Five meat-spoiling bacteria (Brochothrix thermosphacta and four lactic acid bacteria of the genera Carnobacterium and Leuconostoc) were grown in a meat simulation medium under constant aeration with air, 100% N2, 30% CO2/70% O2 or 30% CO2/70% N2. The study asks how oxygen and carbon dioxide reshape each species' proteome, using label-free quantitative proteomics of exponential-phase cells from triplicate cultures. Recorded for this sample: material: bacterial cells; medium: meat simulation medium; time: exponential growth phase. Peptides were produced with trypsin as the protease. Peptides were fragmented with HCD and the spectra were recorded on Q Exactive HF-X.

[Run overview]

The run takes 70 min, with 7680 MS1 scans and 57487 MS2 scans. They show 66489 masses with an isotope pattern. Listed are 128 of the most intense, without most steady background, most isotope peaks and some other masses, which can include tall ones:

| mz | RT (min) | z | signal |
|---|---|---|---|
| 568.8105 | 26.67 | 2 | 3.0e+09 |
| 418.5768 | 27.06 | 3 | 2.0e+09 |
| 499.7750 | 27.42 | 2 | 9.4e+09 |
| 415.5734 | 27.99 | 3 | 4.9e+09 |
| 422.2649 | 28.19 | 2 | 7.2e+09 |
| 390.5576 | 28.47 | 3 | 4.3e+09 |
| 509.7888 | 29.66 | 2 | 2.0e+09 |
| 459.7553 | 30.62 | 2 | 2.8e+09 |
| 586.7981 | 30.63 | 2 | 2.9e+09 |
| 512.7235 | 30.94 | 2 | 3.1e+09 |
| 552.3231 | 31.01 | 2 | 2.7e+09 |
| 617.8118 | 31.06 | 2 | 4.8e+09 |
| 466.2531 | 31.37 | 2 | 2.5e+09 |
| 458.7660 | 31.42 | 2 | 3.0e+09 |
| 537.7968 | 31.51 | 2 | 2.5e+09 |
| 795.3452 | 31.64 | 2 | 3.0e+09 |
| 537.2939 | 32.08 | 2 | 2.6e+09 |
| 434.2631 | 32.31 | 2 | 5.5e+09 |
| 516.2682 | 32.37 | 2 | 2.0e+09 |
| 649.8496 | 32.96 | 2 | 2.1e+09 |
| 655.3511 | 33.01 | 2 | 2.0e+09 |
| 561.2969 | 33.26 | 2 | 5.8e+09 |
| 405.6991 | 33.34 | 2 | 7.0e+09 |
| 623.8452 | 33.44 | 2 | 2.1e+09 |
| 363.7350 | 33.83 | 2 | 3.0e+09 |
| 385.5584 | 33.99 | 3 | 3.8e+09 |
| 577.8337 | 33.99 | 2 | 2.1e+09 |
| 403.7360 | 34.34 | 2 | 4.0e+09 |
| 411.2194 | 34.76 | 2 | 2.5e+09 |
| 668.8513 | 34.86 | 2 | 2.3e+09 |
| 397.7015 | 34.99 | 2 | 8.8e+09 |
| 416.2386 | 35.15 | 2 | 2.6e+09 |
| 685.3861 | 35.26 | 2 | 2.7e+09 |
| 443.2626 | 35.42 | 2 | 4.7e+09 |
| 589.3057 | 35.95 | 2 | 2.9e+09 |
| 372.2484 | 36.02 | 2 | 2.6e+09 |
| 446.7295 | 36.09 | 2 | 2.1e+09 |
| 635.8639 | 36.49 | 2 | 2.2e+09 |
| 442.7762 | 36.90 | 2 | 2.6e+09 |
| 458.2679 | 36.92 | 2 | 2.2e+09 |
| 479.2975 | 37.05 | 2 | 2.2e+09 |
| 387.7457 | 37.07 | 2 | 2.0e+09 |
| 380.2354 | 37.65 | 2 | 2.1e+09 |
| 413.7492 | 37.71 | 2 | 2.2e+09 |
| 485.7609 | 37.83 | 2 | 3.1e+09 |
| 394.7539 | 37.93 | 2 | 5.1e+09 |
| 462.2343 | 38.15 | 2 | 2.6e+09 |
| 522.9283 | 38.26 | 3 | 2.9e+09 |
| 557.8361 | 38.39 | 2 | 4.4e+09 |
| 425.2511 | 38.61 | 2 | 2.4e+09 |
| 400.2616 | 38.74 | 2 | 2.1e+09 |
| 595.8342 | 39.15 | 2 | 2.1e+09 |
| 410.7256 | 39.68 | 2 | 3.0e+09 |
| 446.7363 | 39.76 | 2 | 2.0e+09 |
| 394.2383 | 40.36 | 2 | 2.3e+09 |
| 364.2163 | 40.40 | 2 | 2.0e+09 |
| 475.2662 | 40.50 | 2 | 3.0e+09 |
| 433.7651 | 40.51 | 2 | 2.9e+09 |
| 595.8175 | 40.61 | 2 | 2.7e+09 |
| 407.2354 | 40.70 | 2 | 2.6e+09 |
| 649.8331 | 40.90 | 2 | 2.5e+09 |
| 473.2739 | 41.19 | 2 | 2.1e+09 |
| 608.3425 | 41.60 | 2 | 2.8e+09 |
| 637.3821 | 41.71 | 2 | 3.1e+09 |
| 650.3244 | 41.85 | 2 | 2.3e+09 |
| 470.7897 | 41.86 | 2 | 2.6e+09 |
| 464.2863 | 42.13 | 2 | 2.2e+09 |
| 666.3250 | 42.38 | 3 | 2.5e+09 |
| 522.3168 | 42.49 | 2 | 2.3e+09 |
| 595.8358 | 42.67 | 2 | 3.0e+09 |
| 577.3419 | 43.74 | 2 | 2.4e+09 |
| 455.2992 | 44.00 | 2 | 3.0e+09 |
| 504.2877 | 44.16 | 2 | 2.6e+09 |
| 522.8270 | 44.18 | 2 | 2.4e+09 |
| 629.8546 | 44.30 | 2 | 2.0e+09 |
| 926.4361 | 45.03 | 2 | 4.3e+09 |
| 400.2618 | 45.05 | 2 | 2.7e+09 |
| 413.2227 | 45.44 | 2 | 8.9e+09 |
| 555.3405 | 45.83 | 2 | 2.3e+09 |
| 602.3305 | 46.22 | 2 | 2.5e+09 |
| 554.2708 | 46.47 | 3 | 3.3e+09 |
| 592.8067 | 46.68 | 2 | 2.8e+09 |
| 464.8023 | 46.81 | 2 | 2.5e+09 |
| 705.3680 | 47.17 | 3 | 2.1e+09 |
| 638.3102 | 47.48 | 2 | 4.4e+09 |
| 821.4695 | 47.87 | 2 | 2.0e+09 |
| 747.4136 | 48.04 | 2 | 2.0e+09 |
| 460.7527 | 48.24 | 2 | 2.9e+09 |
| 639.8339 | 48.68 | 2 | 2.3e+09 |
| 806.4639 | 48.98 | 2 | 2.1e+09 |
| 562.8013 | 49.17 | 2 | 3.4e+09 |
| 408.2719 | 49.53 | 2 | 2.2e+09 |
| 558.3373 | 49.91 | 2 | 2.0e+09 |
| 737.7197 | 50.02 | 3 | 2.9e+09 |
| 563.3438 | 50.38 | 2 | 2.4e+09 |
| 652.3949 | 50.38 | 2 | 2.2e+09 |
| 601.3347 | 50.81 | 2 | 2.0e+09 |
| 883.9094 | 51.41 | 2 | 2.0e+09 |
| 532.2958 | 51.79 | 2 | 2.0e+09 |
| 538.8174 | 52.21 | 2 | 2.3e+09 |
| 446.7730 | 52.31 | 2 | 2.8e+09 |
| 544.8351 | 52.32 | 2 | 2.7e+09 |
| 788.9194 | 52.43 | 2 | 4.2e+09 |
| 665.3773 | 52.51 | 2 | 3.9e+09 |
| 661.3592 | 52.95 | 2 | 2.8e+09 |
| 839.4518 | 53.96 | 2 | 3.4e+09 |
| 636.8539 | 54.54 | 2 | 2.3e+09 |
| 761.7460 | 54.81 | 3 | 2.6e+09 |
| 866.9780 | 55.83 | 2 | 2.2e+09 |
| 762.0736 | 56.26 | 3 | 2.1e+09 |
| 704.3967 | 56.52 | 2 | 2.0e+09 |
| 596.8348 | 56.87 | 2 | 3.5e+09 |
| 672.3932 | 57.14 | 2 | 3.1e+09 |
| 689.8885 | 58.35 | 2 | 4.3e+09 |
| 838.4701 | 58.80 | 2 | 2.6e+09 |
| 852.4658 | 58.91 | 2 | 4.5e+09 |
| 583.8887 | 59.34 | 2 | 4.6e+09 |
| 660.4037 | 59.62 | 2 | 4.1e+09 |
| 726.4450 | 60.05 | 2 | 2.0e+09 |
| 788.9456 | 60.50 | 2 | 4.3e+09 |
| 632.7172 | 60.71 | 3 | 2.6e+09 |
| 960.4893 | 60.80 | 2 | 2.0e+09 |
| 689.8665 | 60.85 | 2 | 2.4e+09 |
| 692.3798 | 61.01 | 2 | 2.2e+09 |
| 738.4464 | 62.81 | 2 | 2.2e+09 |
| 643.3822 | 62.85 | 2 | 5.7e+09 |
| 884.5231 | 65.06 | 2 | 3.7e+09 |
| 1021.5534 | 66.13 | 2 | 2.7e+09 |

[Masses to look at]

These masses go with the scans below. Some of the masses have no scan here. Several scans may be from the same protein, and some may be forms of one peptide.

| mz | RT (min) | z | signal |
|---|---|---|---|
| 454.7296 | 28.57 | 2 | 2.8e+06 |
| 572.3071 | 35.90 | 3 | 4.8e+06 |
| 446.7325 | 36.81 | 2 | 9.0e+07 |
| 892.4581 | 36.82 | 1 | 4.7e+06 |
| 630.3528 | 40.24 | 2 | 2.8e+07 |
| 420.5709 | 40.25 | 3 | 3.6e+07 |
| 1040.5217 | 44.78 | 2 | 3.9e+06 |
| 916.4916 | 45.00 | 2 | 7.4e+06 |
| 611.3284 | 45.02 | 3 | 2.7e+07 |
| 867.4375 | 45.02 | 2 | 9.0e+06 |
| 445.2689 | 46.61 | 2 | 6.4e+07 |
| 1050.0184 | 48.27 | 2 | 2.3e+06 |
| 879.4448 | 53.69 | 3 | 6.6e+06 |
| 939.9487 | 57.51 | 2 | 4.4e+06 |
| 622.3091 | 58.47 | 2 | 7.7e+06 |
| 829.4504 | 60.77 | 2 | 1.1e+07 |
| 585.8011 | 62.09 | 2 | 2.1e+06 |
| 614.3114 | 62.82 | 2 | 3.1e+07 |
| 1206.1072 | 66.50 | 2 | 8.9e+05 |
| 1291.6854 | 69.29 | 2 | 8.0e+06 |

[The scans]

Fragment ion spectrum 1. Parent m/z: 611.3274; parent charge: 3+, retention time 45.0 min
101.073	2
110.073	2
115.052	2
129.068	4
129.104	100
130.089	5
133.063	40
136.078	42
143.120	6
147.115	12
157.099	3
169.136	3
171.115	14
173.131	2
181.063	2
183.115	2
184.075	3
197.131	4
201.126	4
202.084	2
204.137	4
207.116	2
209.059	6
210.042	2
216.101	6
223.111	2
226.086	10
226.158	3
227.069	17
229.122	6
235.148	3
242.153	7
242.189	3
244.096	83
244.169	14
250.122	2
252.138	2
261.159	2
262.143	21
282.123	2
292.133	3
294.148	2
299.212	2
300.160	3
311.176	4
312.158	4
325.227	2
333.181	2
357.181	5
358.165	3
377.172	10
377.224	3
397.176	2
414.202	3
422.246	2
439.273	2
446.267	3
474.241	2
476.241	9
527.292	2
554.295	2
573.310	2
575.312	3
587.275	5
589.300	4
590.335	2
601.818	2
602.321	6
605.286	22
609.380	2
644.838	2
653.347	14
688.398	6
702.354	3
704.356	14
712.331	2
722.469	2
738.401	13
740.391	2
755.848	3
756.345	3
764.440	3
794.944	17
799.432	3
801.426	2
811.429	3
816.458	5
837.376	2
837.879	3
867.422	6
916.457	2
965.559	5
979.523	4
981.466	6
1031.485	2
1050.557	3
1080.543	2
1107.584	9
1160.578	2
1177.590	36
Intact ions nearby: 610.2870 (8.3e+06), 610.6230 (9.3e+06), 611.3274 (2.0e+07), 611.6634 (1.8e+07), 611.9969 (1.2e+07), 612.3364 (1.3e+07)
Proposed peptide: DQIGIKPVNYVEVDDK
ID confidence: almost certain
Other contenders: none found
Source protein: asparagine synthase (glutamine-hydrolyzing) (asnB, A0A1D2LRT6)
Annotation: y1+ (147.115), y2+ (262.143), y3+ (377.172), y4+ (476.241), y5+ (605.286), y6+ (704.356), y7+ (867.422), y8+ (981.466), y9+ (1080.543), y10+ (1177.590), y10++ (589.300), y11++ (653.347), y13++ (738.401), y14++ (794.944), b2+ (244.096), b3+ (357.181), b4+ (414.202), b5+ (527.292), b9+ (965.559), y1-H2O+ (129.104), y1-NH3+ (130.089), y5-H2O+ (587.275), y11-NH3++ (644.838), b2-H2O+ (226.086), b2-NH3+ (227.069), b4-NH3+ (397.176), a2+ (216.101), int IG-CO (143.120), int PV-CO (169.136), int IG (171.115), int PV (197.131), int VE-CO (201.126), int KP (226.158), int VE (229.122), int QI (242.153), int IK (242.189), int GIK (299.212), int PVN (311.176), int KPV (325.227), int KPVN (439.273), int PVNY (474.241), int PVNYV (573.310), int PVNYVE (702.354), Imm-Q (101.073), Imm-Y (136.078)

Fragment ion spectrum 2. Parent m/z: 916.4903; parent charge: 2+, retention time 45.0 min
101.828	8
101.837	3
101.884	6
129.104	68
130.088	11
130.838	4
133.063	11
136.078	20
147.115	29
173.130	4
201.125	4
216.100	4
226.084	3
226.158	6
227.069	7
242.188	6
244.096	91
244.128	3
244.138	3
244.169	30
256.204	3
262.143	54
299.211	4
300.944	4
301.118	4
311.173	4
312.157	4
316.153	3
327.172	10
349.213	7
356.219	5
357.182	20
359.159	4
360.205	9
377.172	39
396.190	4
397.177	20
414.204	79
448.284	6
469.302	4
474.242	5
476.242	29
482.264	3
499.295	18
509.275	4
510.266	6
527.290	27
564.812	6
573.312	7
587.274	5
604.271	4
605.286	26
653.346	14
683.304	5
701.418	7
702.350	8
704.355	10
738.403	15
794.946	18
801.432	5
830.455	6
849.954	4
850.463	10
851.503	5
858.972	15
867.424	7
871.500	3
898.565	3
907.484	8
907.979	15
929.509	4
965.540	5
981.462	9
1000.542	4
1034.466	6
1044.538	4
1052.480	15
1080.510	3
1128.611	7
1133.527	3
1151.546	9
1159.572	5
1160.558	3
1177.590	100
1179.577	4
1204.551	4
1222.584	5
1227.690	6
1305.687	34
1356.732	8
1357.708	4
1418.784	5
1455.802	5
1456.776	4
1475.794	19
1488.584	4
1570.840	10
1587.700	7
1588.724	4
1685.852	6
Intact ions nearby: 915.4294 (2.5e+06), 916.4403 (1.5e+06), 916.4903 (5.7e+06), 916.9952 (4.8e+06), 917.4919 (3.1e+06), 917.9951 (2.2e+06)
Same neutral mass as scan 1, at another charge and at about the same time. Shared peaks include scan 1's y5+, y6+, y7+, y8+, y10+, y11++, y13++ and y14++.
Proposed peptide: DQIGIKPVNYVEVDDK
ID confidence: almost certain
Other contenders: none found
Source protein: asparagine synthase (glutamine-hydrolyzing) (asnB, A0A1D2LRT6)
Annotation: y1+ (147.115), y2+ (262.143), y3+ (377.172), y4+ (476.242), y5+ (605.286), y6+ (704.355), y7+ (867.424), y8+ (981.462), y10+ (1177.590), y11+ (1305.687), y11++ (653.346), y12+ (1418.784), y13+ (1475.794), y13++ (738.403), y14++ (794.946), y15++ (858.972), b2+ (244.096), b3+ (357.182), b4+ (414.204), b5+ (527.290), b8+ (851.503), b10+ (1128.611), b10++ (564.812), b11+ (1227.690), b12+ (1356.732), b13+ (1455.802), b14+ (1570.840), b15+ (1685.852), y1-H2O+ (129.104), y1-NH3+ (130.088), y3-H2O+ (359.159), y5-H2O+ (587.274), y10-H2O+ (1159.572), y10-NH3+ (1160.558), y15-NH3++ (850.463), b2-H2O+ (226.084), b2-NH3+ (227.069), b4-H2O+ (396.190), b4-NH3+ (397.177), b5-H2O+ (509.275), b5-NH3+ (510.266), a2+ (216.100), a5+ (499.295), parent-H2O++ (907.484), parent-NH3++ (907.979), int KP (226.158), int IK (242.188), int GIK (299.211), int PVN (311.173), int PVNY (474.242), int PVNYV (573.312), int PVNYVE (702.350), Imm-Y (136.078)

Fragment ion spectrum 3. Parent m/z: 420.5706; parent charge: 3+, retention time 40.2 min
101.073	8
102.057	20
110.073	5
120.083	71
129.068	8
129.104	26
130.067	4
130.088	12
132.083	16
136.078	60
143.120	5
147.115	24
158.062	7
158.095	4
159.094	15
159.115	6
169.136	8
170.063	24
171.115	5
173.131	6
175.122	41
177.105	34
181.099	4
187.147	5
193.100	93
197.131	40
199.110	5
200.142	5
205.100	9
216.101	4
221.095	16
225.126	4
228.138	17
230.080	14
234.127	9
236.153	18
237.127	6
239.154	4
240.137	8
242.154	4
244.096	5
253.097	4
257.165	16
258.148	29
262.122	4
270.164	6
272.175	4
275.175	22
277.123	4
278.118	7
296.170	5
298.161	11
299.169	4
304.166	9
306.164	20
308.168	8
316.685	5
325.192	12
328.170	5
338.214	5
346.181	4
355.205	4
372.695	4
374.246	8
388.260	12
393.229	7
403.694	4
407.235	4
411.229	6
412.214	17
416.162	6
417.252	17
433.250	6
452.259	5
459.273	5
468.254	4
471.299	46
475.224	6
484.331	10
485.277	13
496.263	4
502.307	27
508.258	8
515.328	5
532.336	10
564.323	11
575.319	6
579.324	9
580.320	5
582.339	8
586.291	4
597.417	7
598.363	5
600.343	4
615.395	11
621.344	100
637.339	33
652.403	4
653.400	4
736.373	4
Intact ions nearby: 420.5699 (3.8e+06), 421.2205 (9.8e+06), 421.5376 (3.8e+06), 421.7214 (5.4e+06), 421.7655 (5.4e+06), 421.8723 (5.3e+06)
Proposed peptide: WKPTFEPVQK
ID confidence: almost certain
Other contenders: none found
Source protein: asparagine synthase (glutamine-hydrolyzing) (asnB, A0A1D2LRT6)
Annotation: y1+ (147.115), y2+ (275.175), y3+ (374.246), y4+ (471.299), y4++ (236.153), y5+ (600.343), b2++ (158.095), y1-H2O+ (129.104), y1-NH3+ (130.088), y2-H2O+ (257.165), y2-NH3+ (258.148), y5-H2O+ (582.339), b2-NH3+ (298.161), b4-NH3+ (496.263), int PVQ (325.192), int PTF-H2O (328.170), int PTF (346.181), int PTFE (475.224), Imm-Q (101.073), Imm-E (102.057), Imm-F (120.083), Imm-W (159.094)

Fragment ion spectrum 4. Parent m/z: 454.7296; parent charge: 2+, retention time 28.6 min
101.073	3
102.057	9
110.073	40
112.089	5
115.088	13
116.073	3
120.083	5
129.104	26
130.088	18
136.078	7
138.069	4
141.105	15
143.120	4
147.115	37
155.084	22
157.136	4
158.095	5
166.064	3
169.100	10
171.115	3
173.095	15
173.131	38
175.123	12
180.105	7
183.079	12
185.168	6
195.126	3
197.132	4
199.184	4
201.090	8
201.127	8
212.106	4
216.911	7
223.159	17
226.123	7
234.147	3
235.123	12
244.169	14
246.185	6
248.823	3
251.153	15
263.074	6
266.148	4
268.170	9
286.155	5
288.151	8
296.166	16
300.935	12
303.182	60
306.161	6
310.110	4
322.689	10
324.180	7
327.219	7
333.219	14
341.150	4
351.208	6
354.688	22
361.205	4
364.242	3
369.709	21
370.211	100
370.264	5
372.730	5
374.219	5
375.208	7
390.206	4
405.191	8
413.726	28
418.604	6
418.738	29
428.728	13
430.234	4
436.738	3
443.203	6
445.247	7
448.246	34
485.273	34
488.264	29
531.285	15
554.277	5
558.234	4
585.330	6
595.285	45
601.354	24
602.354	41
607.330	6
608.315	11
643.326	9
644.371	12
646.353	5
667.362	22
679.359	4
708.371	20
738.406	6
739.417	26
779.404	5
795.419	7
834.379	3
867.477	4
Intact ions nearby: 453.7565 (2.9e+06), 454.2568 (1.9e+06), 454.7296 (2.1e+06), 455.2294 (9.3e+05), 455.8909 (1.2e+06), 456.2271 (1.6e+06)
Proposed peptide: EALM(ox)DSVK
ID confidence: almost certain
Other contenders: none found
Source protein: asparagine synthase (glutamine-hydrolyzing) (asnB, A0A1D2LRT6)
Annotation: y1+ (147.115), y2+ (246.185), y3+ (333.219), y4+ (448.246), y5+ (595.285), y6+ (708.371), y6++ (354.688), y7+ (779.404), y7++ (390.206), b2+ (201.090), y1-H2O+ (129.104), y1-NH3+ (130.088), y4-H2O+ (430.234), y5-CH4SO+ (531.285), y6-CH4SO+ (644.371), y6-CH4SO++ (322.689), b2-H2O+ (183.079), b3-H2O+ (296.166), b4-H2O+ (443.203), b5-H2O+ (558.234), a1+ (102.057), a2+ (173.095)

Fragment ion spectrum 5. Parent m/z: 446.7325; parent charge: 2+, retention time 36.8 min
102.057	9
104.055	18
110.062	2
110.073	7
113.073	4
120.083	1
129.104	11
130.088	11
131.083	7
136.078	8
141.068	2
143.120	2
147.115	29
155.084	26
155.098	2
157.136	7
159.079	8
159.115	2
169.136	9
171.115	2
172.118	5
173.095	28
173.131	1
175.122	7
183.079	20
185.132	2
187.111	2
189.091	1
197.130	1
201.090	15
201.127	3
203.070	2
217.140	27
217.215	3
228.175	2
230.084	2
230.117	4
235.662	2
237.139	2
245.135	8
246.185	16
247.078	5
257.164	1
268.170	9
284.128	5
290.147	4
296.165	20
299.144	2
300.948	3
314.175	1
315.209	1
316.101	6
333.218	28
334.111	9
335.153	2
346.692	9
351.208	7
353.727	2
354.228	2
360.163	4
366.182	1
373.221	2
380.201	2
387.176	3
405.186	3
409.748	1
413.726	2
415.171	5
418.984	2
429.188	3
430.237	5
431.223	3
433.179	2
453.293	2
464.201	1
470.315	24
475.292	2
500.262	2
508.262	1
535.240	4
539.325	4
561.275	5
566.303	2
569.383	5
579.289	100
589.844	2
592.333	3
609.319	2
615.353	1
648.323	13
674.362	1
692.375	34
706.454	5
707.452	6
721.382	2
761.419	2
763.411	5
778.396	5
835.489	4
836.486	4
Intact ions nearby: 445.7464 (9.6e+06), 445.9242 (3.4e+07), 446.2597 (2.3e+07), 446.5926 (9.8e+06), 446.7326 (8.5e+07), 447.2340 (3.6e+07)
Relative to scan 4, this peptide measures about 15.99 Da lighter. Recurring here: scan 4's b2+, y1+, y2+ and y3+. Moved by the same mass, divided by the ion's charge: that scan's y5+ to 579.289, y6+ to 692.375, y6++ to 346.692, y7+ to 763.411.
Proposed peptide: EALMDSVK
ID confidence: almost certain
Other contenders: none found
Source protein: asparagine synthase (glutamine-hydrolyzing) (asnB, A0A1D2LRT6)
Annotation: y1+ (147.115), y2+ (246.185), y3+ (333.218), y5+ (579.289), y5++ (290.147), y6+ (692.375), y6++ (346.692), y7+ (763.411), b2+ (201.090), b3+ (314.175), y1-H2O+ (129.104), y1-NH3+ (130.088), y2-H2O+ (228.175), y3-H2O+ (315.209), y4-H2O+ (430.237), y4-NH3+ (431.223), y5-H2O+ (561.275), y6-H2O+ (674.362), b2-H2O+ (183.079), b3-H2O+ (296.165), a1+ (102.057), a2+ (173.095), int AL-CO (157.136), int SV-CO (159.115), int AL (185.132), int SV (187.111), int DS (203.070), int LM-CO (217.140), int LM (245.135), int MD (247.078), int MDS-H2O (316.101), int MDS (334.111), int LMD (360.163), int MDSV (433.179), Imm-M (104.055)

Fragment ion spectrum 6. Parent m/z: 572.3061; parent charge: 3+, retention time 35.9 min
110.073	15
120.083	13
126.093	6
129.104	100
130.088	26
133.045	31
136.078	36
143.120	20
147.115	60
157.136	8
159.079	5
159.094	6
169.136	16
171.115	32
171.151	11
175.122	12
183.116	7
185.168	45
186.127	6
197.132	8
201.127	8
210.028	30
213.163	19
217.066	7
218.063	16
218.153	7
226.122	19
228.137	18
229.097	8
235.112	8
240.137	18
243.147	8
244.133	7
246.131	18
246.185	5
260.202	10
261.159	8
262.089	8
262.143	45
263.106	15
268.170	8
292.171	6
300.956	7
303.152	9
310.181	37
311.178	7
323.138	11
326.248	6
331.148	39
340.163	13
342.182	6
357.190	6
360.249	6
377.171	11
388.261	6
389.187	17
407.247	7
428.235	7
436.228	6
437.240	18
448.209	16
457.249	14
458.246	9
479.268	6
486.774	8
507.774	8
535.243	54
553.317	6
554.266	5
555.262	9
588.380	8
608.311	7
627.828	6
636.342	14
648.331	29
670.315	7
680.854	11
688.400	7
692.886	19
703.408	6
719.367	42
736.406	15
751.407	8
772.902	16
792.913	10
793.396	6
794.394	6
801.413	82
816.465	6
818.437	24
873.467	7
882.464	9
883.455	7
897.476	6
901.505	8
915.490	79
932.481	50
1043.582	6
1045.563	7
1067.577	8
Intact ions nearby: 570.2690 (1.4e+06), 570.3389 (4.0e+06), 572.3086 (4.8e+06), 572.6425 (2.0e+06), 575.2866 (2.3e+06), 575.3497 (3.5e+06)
Proposed peptide: IGC(cam)INNKPVAISADDK
ID confidence: almost certain
Other contenders: none found
Source protein: asparagine synthase (glutamine-hydrolyzing) (asnB, A0A1D2LRT6)
Annotation: y1+ (147.115), y2+ (262.143), y3+ (377.171), y4+ (448.209), y5+ (535.243), y6+ (648.331), y7+ (719.367), y8+ (818.437), y9+ (915.490), y9++ (458.246), y10+ (1043.582), y12++ (636.342), y13++ (692.886), y14++ (772.902), y15++ (801.413), b2+ (171.115), b3+ (331.148), b8+ (897.476), b10+ (1067.577), y1-H2O+ (129.104), y1-NH3+ (130.088), y2-H2O+ (244.133), y12-NH3++ (627.828), a2+ (143.120), a3+ (303.152), int SA (159.079), int PV-CO (169.136), int IS-H2O (183.116), int PV (197.132), int IS (201.127), int GC(cam) (218.063), int IN (228.137), int NN (229.097), int NK (243.147), int PVA (268.170), int INN (342.182), int NNK (357.190), Imm-C(cam) (133.045)

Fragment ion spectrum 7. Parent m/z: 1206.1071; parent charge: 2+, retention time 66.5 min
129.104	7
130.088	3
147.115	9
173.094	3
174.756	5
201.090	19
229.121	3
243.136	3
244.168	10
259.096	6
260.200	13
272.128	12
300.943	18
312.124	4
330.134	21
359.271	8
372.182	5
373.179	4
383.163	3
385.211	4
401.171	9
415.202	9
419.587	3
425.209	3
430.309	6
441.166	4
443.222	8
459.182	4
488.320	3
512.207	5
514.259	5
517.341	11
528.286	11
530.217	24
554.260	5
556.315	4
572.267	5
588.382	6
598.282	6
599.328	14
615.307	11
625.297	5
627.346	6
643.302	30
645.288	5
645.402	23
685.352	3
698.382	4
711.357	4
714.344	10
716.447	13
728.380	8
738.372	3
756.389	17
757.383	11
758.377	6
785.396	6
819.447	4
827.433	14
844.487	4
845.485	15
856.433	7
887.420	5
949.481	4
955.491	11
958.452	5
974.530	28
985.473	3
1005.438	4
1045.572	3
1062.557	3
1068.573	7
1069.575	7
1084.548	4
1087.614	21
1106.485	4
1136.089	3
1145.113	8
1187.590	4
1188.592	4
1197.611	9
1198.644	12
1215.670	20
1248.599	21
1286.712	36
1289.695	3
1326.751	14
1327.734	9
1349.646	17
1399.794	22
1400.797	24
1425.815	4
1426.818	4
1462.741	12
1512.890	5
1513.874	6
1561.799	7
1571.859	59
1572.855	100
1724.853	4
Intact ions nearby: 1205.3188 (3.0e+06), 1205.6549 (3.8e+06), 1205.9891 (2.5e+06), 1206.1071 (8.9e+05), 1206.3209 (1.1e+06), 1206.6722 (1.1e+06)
Proposed peptide: LGVN(deam)NTSYVITPEEFMEELPK
ID confidence: more likely than not
Other contenders: LGVNN(deam)TSYVITPEEFMEELPK (less likely)
The fragments leave the site open.
Source protein: asparagine synthase (glutamine-hydrolyzing) (asnB, A0A1D2LRT6), if the peptide is right
Annotation (best match): y1+ (147.115), y2+ (244.168), y10+ (1248.599), y11+ (1349.646), y12+ (1462.741), y13+ (1561.799), y14+ (1724.853), b4+ (385.211), b9+ (949.481), b10+ (1062.557), y1-H2O+ (129.104), y1-NH3+ (130.088), y6-H2O+ (728.380), parent-NH3++ (1197.611)

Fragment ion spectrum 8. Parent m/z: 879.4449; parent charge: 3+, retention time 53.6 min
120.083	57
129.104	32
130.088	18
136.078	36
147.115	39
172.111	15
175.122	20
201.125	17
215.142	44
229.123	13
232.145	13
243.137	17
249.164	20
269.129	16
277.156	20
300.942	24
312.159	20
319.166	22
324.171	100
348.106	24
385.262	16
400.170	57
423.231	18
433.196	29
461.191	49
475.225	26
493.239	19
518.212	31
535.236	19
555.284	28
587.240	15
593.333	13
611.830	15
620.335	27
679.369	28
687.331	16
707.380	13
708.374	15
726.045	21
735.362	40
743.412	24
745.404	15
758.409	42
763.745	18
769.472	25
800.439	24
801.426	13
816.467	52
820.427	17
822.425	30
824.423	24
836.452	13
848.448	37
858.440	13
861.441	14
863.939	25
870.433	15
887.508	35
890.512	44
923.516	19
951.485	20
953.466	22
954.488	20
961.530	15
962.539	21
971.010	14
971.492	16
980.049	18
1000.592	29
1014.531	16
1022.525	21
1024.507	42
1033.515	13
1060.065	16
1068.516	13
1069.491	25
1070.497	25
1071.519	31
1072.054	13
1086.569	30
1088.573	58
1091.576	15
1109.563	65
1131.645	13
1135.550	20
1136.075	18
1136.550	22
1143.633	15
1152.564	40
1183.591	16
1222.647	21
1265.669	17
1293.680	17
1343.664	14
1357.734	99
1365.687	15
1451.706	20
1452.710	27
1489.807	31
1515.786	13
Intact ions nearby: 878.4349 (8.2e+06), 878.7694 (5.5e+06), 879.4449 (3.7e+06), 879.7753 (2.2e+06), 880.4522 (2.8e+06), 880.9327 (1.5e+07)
Proposed peptide: C(pyrocam)GFIGC(cam)INNKPVAISADDKAVFEK
ID confidence: more likely than not
Other contenders: none found
Source protein: asparagine synthase (glutamine-hydrolyzing) (asnB, A0A1D2LRT6), if the peptide is right
Annotation: y1+ (147.115), y3+ (423.231), y5+ (593.333), y7+ (836.452), y8+ (951.485), y9+ (1022.525), y10+ (1109.563), y10++ (555.284), y11+ (1222.647), y11++ (611.830), y12+ (1293.680), y14+ (1489.807), y14++ (745.404), y17++ (923.516), y18++ (980.049), y19++ (1060.065), y20++ (1088.573), y21+++ (763.745), b3+ (348.106), b4+ (461.191), b5+ (518.212), b12+ (1343.664), y1-H2O+ (129.104), y1-NH3+ (130.088), y15-H2O++ (800.439), a4+ (433.196), Imm-F (120.083)

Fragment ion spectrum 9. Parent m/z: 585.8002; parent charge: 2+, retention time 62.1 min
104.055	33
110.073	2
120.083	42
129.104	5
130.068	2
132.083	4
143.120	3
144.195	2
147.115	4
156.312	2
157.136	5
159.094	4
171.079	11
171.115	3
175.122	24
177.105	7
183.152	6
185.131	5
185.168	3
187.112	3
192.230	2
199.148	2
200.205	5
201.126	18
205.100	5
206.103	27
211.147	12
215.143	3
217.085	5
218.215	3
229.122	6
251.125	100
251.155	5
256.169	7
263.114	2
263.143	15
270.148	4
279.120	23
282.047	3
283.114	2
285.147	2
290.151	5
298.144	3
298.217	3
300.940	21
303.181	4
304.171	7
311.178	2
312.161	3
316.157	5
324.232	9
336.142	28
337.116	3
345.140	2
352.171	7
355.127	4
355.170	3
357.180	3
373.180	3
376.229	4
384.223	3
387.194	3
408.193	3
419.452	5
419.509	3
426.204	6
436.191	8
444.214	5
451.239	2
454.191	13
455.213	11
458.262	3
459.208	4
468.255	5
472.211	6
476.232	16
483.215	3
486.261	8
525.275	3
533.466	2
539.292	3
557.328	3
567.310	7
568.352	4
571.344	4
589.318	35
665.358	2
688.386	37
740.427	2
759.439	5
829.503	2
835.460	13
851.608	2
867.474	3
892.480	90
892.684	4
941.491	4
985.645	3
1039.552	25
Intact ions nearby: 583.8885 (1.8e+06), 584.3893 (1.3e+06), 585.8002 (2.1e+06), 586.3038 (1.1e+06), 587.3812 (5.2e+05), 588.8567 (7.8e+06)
Proposed peptide: MFGFVIWDR
ID confidence: almost certain
Other contenders: none found
Source protein: asparagine synthase (glutamine-hydrolyzing) (asnB, A0A1D2LRT6)
Annotation: y1+ (175.122), y2+ (290.151), y3+ (476.232), y4+ (589.318), y5+ (688.386), y6+ (835.460), y7+ (892.480), y8+ (1039.552), b2+ (279.120), b3+ (336.142), b4+ (483.215), y3-NH3+ (459.208), a2+ (251.125), int FG-CO (177.105), int FG (205.100), int GFV (304.171), int FGF (352.171), int FGFV (451.239), Imm-M (104.055), Imm-F (120.083), Imm-W (159.094)

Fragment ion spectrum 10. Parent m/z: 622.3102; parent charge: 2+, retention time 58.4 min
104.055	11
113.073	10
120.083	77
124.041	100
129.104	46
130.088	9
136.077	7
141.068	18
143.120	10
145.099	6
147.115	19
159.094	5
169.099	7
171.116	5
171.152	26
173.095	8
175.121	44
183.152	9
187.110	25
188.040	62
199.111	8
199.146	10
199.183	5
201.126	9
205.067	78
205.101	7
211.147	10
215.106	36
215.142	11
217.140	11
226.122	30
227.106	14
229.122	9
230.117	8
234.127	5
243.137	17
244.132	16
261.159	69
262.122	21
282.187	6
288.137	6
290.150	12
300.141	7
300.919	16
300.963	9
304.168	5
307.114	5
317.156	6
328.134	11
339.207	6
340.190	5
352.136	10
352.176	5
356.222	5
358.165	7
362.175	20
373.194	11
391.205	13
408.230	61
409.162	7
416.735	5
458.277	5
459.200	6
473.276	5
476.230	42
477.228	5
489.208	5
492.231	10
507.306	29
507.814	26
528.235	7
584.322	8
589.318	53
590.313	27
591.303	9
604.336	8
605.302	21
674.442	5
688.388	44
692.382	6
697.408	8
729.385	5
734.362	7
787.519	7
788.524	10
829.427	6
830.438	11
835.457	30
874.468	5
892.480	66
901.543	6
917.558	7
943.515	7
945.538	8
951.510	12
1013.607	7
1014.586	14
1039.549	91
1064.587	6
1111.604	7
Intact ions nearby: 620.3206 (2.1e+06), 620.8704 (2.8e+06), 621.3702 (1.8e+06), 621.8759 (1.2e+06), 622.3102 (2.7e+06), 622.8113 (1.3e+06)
Compared with scan 9, the neutral mass is about 73.02 Da heavier. Recurring here: scan 9's y1+, y2+, y3+, y4+, y5+, y6+, y7+ and y8+. Shifted by that mass: that scan's b2+ to 352.136 (b3+ here), b3+ to 409.162 (b4+ here).
Proposed peptide: GM(ox)FGFVIWDR
ID confidence: almost certain
Other contenders: none found
Source protein: asparagine synthase (glutamine-hydrolyzing) (asnB, A0A1D2LRT6)
Annotation: y1+ (175.121), y2+ (290.150), y3+ (476.230), y4+ (589.318), y5+ (688.388), y6+ (835.457), y7+ (892.480), y8+ (1039.549), b2+ (205.067), b3+ (352.136), b4+ (409.162), y3-NH3+ (459.200), y7-H2O+ (874.468), b2-CH4SO+ (141.068), b3-CH4SO+ (288.137), b5-CH4SO+ (492.231), b6-CH4SO+ (591.303), parent-CH4SO++ (590.313), int GFV (304.168), Imm-M (104.055), Imm-F (120.083), Imm-W (159.094)

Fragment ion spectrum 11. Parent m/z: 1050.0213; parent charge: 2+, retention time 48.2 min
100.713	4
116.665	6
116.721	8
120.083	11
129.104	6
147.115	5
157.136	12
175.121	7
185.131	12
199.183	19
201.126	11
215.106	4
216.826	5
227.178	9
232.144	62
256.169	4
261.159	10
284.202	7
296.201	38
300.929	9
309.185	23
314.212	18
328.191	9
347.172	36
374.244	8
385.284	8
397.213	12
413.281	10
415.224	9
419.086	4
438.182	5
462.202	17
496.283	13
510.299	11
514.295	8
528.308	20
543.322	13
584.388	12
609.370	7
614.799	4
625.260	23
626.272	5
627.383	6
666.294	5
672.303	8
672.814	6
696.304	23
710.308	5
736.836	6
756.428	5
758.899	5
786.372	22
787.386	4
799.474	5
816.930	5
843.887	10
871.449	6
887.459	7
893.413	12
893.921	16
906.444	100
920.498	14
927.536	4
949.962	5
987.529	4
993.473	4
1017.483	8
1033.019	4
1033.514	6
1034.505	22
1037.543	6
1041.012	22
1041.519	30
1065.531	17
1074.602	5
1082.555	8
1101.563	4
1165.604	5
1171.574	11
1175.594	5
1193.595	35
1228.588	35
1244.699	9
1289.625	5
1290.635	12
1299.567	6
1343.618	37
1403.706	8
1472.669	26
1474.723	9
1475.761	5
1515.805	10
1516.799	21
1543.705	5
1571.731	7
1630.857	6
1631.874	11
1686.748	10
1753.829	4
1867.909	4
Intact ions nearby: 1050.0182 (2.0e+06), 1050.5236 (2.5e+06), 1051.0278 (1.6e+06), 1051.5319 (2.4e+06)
Proposed peptide: LSIVDVEN(deam)GHQPLAYDDGR
ID confidence: almost certain
Other contenders: none found
Source protein: asparagine synthase (glutamine-hydrolyzing) (asnB, A0A1D2LRT6)
Annotation: y1+ (175.121), y2+ (232.144), y3+ (347.172), y4+ (462.202), y5+ (625.260), y6+ (696.304), y8+ (906.444), y9+ (1034.505), y10+ (1171.574), y11+ (1228.588), y11++ (614.799), y12+ (1343.618), y12++ (672.303), y13+ (1472.669), y13++ (736.836), y14+ (1571.731), y14++ (786.372), y15+ (1686.748), y15++ (843.887), y16++ (893.413), y17++ (949.962), y18++ (993.473), b2+ (201.126), b3+ (314.212), b4+ (413.281), b5+ (528.308), b6+ (627.383), b7+ (756.428), b8+ (871.449), b10+ (1065.531), b11+ (1193.595), b12+ (1290.635), b17+ (1867.909), y9-NH3+ (1017.483), b3-H2O+ (296.201), b5-H2O+ (510.299), b6-H2O+ (609.370), b11-H2O+ (1175.594), a4+ (385.284), a10+ (1037.543), a11+ (1165.604), parent-H2O++ (1041.012), parent-NH3++ (1041.519), int LA-CO (157.136), int LA (185.131), int VD (215.106), int IVD (328.191), int SIVD (415.224), int N(deam)GHQ (438.182), y16++ isotope (893.921)

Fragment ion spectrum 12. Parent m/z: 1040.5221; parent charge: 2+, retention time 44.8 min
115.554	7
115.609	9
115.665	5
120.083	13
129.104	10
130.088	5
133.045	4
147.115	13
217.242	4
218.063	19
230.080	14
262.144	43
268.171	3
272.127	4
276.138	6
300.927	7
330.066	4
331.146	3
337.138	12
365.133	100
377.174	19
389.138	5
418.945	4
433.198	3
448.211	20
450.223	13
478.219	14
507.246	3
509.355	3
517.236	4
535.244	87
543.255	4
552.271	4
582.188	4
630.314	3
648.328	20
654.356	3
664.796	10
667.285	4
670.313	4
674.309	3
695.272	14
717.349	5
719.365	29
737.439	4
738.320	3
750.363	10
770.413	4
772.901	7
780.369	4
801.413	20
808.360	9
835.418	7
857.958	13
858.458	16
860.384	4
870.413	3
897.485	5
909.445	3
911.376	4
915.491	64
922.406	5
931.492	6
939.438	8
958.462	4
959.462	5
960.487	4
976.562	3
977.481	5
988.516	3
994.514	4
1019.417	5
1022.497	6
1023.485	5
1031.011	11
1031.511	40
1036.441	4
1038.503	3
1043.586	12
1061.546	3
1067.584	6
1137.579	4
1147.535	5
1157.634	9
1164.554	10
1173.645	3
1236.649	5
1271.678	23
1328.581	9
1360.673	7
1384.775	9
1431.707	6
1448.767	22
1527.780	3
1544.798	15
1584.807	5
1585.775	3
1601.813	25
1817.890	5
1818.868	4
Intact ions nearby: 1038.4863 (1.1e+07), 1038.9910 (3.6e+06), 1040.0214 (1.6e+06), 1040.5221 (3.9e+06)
Proposed peptide: C(cam)GFIGC(cam)INNKPVAISADDK with an M+1 precursor
ID confidence: almost certain
Other contenders: none found
Source protein: asparagine synthase (glutamine-hydrolyzing) (asnB, A0A1D2LRT6)
Annotation: y1+ (147.115), y2+ (262.144), y3+ (377.174), y4+ (448.211), y6+ (648.328), y7+ (719.365), y9+ (915.491), y10+ (1043.586), y11+ (1157.634), y12+ (1271.678), y13+ (1384.775), y15+ (1601.813), y15++ (801.413), y16++ (857.958), y17++ (931.492), b2+ (218.063), b3+ (365.133), b4+ (478.219), b5+ (535.244), b6+ (695.272), b7+ (808.360), b8+ (922.406), b9+ (1036.441), b10+ (1164.554), b12+ (1360.673), b13+ (1431.707), b14+ (1544.798), b14++ (772.901), b17+ (1817.890), b17++ (909.445), y1-H2O+ (129.104), y1-NH3+ (130.088), y6-H2O+ (630.314), y9-H2O+ (897.485), b5-H2O+ (517.236), b9-NH3+ (1019.417), b14-NH3+ (1527.780), a1+ (133.045), a3+ (337.138), a4+ (450.223), a5+ (507.246), a7+ (780.369), parent-H2O++ (1031.011), parent-NH3++ (1031.511), int PVA (268.171), int IGC(cam) (331.146), int SADD (389.138), Imm-F (120.083), y16++ isotope (858.458)

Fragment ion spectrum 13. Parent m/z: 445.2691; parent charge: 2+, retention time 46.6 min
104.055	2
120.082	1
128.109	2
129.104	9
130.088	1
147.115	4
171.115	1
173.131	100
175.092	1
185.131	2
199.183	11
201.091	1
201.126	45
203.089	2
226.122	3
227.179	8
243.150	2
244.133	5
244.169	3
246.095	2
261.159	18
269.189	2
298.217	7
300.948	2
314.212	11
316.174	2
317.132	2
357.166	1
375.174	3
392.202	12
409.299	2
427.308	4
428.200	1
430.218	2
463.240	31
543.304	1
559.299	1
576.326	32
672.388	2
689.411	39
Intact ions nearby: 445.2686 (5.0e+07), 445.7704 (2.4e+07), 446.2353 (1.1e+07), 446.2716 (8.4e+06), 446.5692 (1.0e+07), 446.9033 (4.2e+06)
Proposed peptide: SLLLAMNK
ID confidence: almost certain
Other contenders: none found
Source protein: asparagine synthase (glutamine-hydrolyzing) (asnB, A0A1D2LRT6)
Annotation: y1+ (147.115), y2+ (261.159), y3+ (392.202), y4+ (463.240), y5+ (576.326), y6+ (689.411), b2+ (201.126), b3+ (314.212), y1-H2O+ (129.104), y1-NH3+ (130.088), y2-H2O+ (243.150), y2-NH3+ (244.133), y3-NH3+ (375.174), y5-NH3+ (559.299), y6-NH3+ (672.388), a2+ (173.131), int AM-CO (175.092), int LA (185.131), int LL-CO (199.183), int AM (203.089), int LL (227.179), int MN (246.095), int LLA (298.217), int LAM (316.174), int AMN (317.132), int LAMN (430.218), Imm-M (104.055)

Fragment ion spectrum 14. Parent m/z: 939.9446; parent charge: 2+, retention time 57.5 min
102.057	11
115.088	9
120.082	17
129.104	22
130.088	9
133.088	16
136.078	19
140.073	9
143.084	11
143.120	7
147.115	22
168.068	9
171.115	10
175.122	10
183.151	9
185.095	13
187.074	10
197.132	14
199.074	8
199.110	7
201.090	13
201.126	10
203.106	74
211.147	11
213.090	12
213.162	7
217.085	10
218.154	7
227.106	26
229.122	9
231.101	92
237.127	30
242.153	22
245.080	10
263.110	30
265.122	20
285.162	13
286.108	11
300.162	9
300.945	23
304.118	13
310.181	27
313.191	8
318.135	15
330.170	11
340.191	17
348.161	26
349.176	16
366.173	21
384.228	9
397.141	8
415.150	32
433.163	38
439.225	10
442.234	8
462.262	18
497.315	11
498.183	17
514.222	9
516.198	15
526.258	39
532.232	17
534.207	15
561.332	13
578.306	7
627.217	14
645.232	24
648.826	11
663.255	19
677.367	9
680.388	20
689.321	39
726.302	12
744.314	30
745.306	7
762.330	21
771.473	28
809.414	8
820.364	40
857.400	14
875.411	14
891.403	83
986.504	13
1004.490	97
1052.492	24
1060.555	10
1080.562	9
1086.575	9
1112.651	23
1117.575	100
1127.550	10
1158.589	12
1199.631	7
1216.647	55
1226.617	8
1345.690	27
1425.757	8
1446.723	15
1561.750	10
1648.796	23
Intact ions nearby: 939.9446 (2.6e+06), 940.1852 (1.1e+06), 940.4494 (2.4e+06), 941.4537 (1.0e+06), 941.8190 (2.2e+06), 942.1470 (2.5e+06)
Proposed peptide: TESDTEVIIAMYSEYK
ID confidence: highly likely
Other contenders: none found
Source protein: asparagine synthase (glutamine-hydrolyzing) (asnB, A0A1D2LRT6)
Annotation: y1+ (147.115), y2+ (310.181), y3+ (439.225), y4+ (526.258), y5+ (689.321), y6+ (820.364), y7+ (891.403), y8+ (1004.490), y9+ (1117.575), y10+ (1216.647), y11+ (1345.690), y14+ (1648.796), b2+ (231.101), b3+ (318.135), b4+ (433.163), b5+ (534.207), b6+ (663.255), b7+ (762.330), b8+ (875.411), y1-H2O+ (129.104), y1-NH3+ (130.088), b2-H2O+ (213.090), b4-H2O+ (415.150), b5-H2O+ (516.198), b7-H2O+ (744.314), b8-H2O+ (857.400), a2+ (203.106), int ES-H2O (199.074), int EV-CO (201.126), int VI (213.162), int ES (217.085), int EV (229.122), int SDT-H2O (286.108), int SDT (304.118), int TEV (330.170), Imm-E (102.057), Imm-Y (136.078)

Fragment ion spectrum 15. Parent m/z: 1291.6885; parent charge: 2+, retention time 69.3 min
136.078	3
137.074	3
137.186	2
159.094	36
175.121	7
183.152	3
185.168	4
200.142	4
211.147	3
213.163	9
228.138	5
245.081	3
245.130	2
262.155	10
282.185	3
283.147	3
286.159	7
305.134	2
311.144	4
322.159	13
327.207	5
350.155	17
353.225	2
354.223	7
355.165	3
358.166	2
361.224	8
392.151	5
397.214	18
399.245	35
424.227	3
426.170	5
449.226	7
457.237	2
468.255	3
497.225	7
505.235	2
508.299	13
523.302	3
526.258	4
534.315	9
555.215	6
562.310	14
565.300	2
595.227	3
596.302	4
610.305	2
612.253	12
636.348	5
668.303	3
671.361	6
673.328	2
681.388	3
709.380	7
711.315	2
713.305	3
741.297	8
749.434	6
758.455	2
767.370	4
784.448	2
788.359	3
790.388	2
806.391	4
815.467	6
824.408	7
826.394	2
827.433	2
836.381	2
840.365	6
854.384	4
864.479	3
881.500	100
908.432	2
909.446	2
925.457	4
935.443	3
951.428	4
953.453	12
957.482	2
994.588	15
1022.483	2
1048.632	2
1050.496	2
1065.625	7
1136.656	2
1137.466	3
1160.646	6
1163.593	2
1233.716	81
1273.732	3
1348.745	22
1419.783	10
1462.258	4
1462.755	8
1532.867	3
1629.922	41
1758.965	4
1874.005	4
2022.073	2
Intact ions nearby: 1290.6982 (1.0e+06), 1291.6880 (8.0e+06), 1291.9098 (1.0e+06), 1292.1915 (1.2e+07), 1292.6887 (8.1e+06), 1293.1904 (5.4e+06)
Proposed peptide: IVWYFDEPLADPAAIPLYFVSR
ID confidence: almost certain
Other contenders: none found
Source protein: asparagine synthase (glutamine-hydrolyzing) (asnB, A0A1D2LRT6)
Annotation: y1+ (175.121), y2+ (262.155), y3+ (361.224), y4+ (508.299), y5+ (671.361), y6+ (784.448), y7+ (881.500), y8+ (994.588), y9+ (1065.625), y10+ (1136.656), y11+ (1233.716), y12+ (1348.745), y13+ (1419.783), y14+ (1532.867), y15+ (1629.922), y15++ (815.467), y16+ (1758.965), y17+ (1874.005), b2+ (213.163), b3+ (399.245), b4+ (562.310), b5+ (709.380), b6+ (824.408), b7+ (953.453), b9+ (1163.593), y2-NH3+ (245.130), y7-NH3+ (864.479), b6-H2O+ (806.391), b7-H2O+ (935.443), a2+ (185.168), a4+ (534.315), a5+ (681.388), a7+ (925.457), int PL-CO (183.152), int PL (211.147), int DE (245.081), int PLA (282.185), int YF-CO (283.147), int VW (286.159), int YF (311.144), int WY-CO (322.159), int WY (350.155), int PAAI (353.225), int ADPA (355.165), int FDE (392.151), int PLAD (397.214), int LYF (424.227), int YFD (426.170), int VWY (449.226), int WYF (497.225), int LYFV (523.302), int YFDE (555.215), int WYFD (612.253), Imm-Y (136.078), Imm-W (159.094)

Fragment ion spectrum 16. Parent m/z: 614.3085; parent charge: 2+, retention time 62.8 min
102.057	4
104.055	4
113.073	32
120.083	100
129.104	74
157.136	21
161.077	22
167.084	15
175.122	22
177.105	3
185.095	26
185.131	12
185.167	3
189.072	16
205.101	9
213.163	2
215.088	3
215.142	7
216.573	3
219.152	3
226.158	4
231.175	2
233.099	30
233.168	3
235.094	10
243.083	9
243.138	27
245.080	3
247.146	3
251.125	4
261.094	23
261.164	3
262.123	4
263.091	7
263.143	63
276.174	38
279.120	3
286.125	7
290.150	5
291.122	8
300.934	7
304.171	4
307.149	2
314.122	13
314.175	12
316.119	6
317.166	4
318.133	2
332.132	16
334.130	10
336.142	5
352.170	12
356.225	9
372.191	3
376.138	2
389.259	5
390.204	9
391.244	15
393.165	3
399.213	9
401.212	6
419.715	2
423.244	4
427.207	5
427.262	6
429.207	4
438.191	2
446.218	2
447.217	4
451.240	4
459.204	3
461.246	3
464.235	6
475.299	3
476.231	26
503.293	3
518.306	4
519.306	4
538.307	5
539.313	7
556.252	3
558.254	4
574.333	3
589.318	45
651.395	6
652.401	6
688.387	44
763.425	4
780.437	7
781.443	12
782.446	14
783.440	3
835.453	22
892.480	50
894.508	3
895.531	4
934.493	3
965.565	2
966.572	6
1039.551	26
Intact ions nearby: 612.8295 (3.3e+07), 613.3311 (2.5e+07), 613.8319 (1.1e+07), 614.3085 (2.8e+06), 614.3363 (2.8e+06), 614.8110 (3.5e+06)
Relative to scan 10, the neutral mass is about 16.00 Da lighter. Shared peaks include that scan's y1+, y2+, y3+, y4+, y5+, y6+, y7+ and y8+. Shifted by that mass: scan 10's b3+ to 336.142, b4+ to 393.165.
Proposed peptide: GMFGFVIWDR
ID confidence: highly likely
Other contenders: none found
Source protein: asparagine synthase (glutamine-hydrolyzing) (asnB, A0A1D2LRT6)
Annotation: y1+ (175.122), y2+ (290.150), y3+ (476.231), y4+ (589.318), y5+ (688.387), y6+ (835.453), y7+ (892.480), y8+ (1039.551), b2+ (189.072), b3+ (336.142), b4+ (393.165), y3-NH3+ (459.204), b3-H2O+ (318.133), a2+ (161.077), int GFV (304.171), int FGF (352.170), int FGFV (451.240), Imm-M (104.055), Imm-F (120.083)

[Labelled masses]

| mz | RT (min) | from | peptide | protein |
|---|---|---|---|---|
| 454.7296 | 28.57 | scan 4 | EALM(ox)DSVK | asnB |
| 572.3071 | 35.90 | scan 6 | IGC(cam)INNKPVAISADDK | asnB |
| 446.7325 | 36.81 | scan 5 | EALMDSVK | asnB |
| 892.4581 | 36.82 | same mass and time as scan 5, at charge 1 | EALMDSVK | asnB |
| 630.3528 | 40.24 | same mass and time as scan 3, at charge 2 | WKPTFEPVQK | asnB |
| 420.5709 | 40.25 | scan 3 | WKPTFEPVQK | asnB |
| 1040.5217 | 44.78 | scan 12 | C(cam)GFIGC(cam)INNKPVAISADDK with an M+1 precursor | asnB |
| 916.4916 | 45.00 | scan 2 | DQIGIKPVNYVEVDDK | asnB |
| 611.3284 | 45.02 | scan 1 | DQIGIKPVNYVEVDDK | asnB |
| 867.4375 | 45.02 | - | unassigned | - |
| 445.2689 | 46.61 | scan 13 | SLLLAMNK | asnB |
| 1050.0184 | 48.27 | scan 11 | LSIVDVEN(deam)GHQPLAYDDGR | asnB |
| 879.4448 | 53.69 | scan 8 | C(pyrocam)GFIGC(cam)INNKPVAISADDKAVFEK (uncertain) | asnB, if the peptide is right |
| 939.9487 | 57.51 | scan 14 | TESDTEVIIAMYSEYK | asnB |
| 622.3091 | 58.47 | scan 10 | GM(ox)FGFVIWDR | asnB |
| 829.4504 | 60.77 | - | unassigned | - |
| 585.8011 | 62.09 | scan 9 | MFGFVIWDR | asnB |
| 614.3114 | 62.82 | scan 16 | GMFGFVIWDR | asnB |
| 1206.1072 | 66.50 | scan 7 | LGVN(deam)NTSYVITPEEFMEELPK (uncertain) | asnB, if the peptide is right |
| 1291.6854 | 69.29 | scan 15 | IVWYFDEPLADPAAIPLYFVSR | asnB |

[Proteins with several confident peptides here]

- Scans 1, 2, 3, 4, 5, 6, 9, 10, 11, 12, 13, 14, 15 and 16: 11 peptides of asparagine synthase (glutamine-hydrolyzing) (asnB, A0A1D2LRT6). These scans cover residues 2-20, 53-71, 99-114, 123-132, 142-157, 166-173, 223-232, 243-250 and 329-350 of its 633 residues. Scans 7 and 8 may belong here too.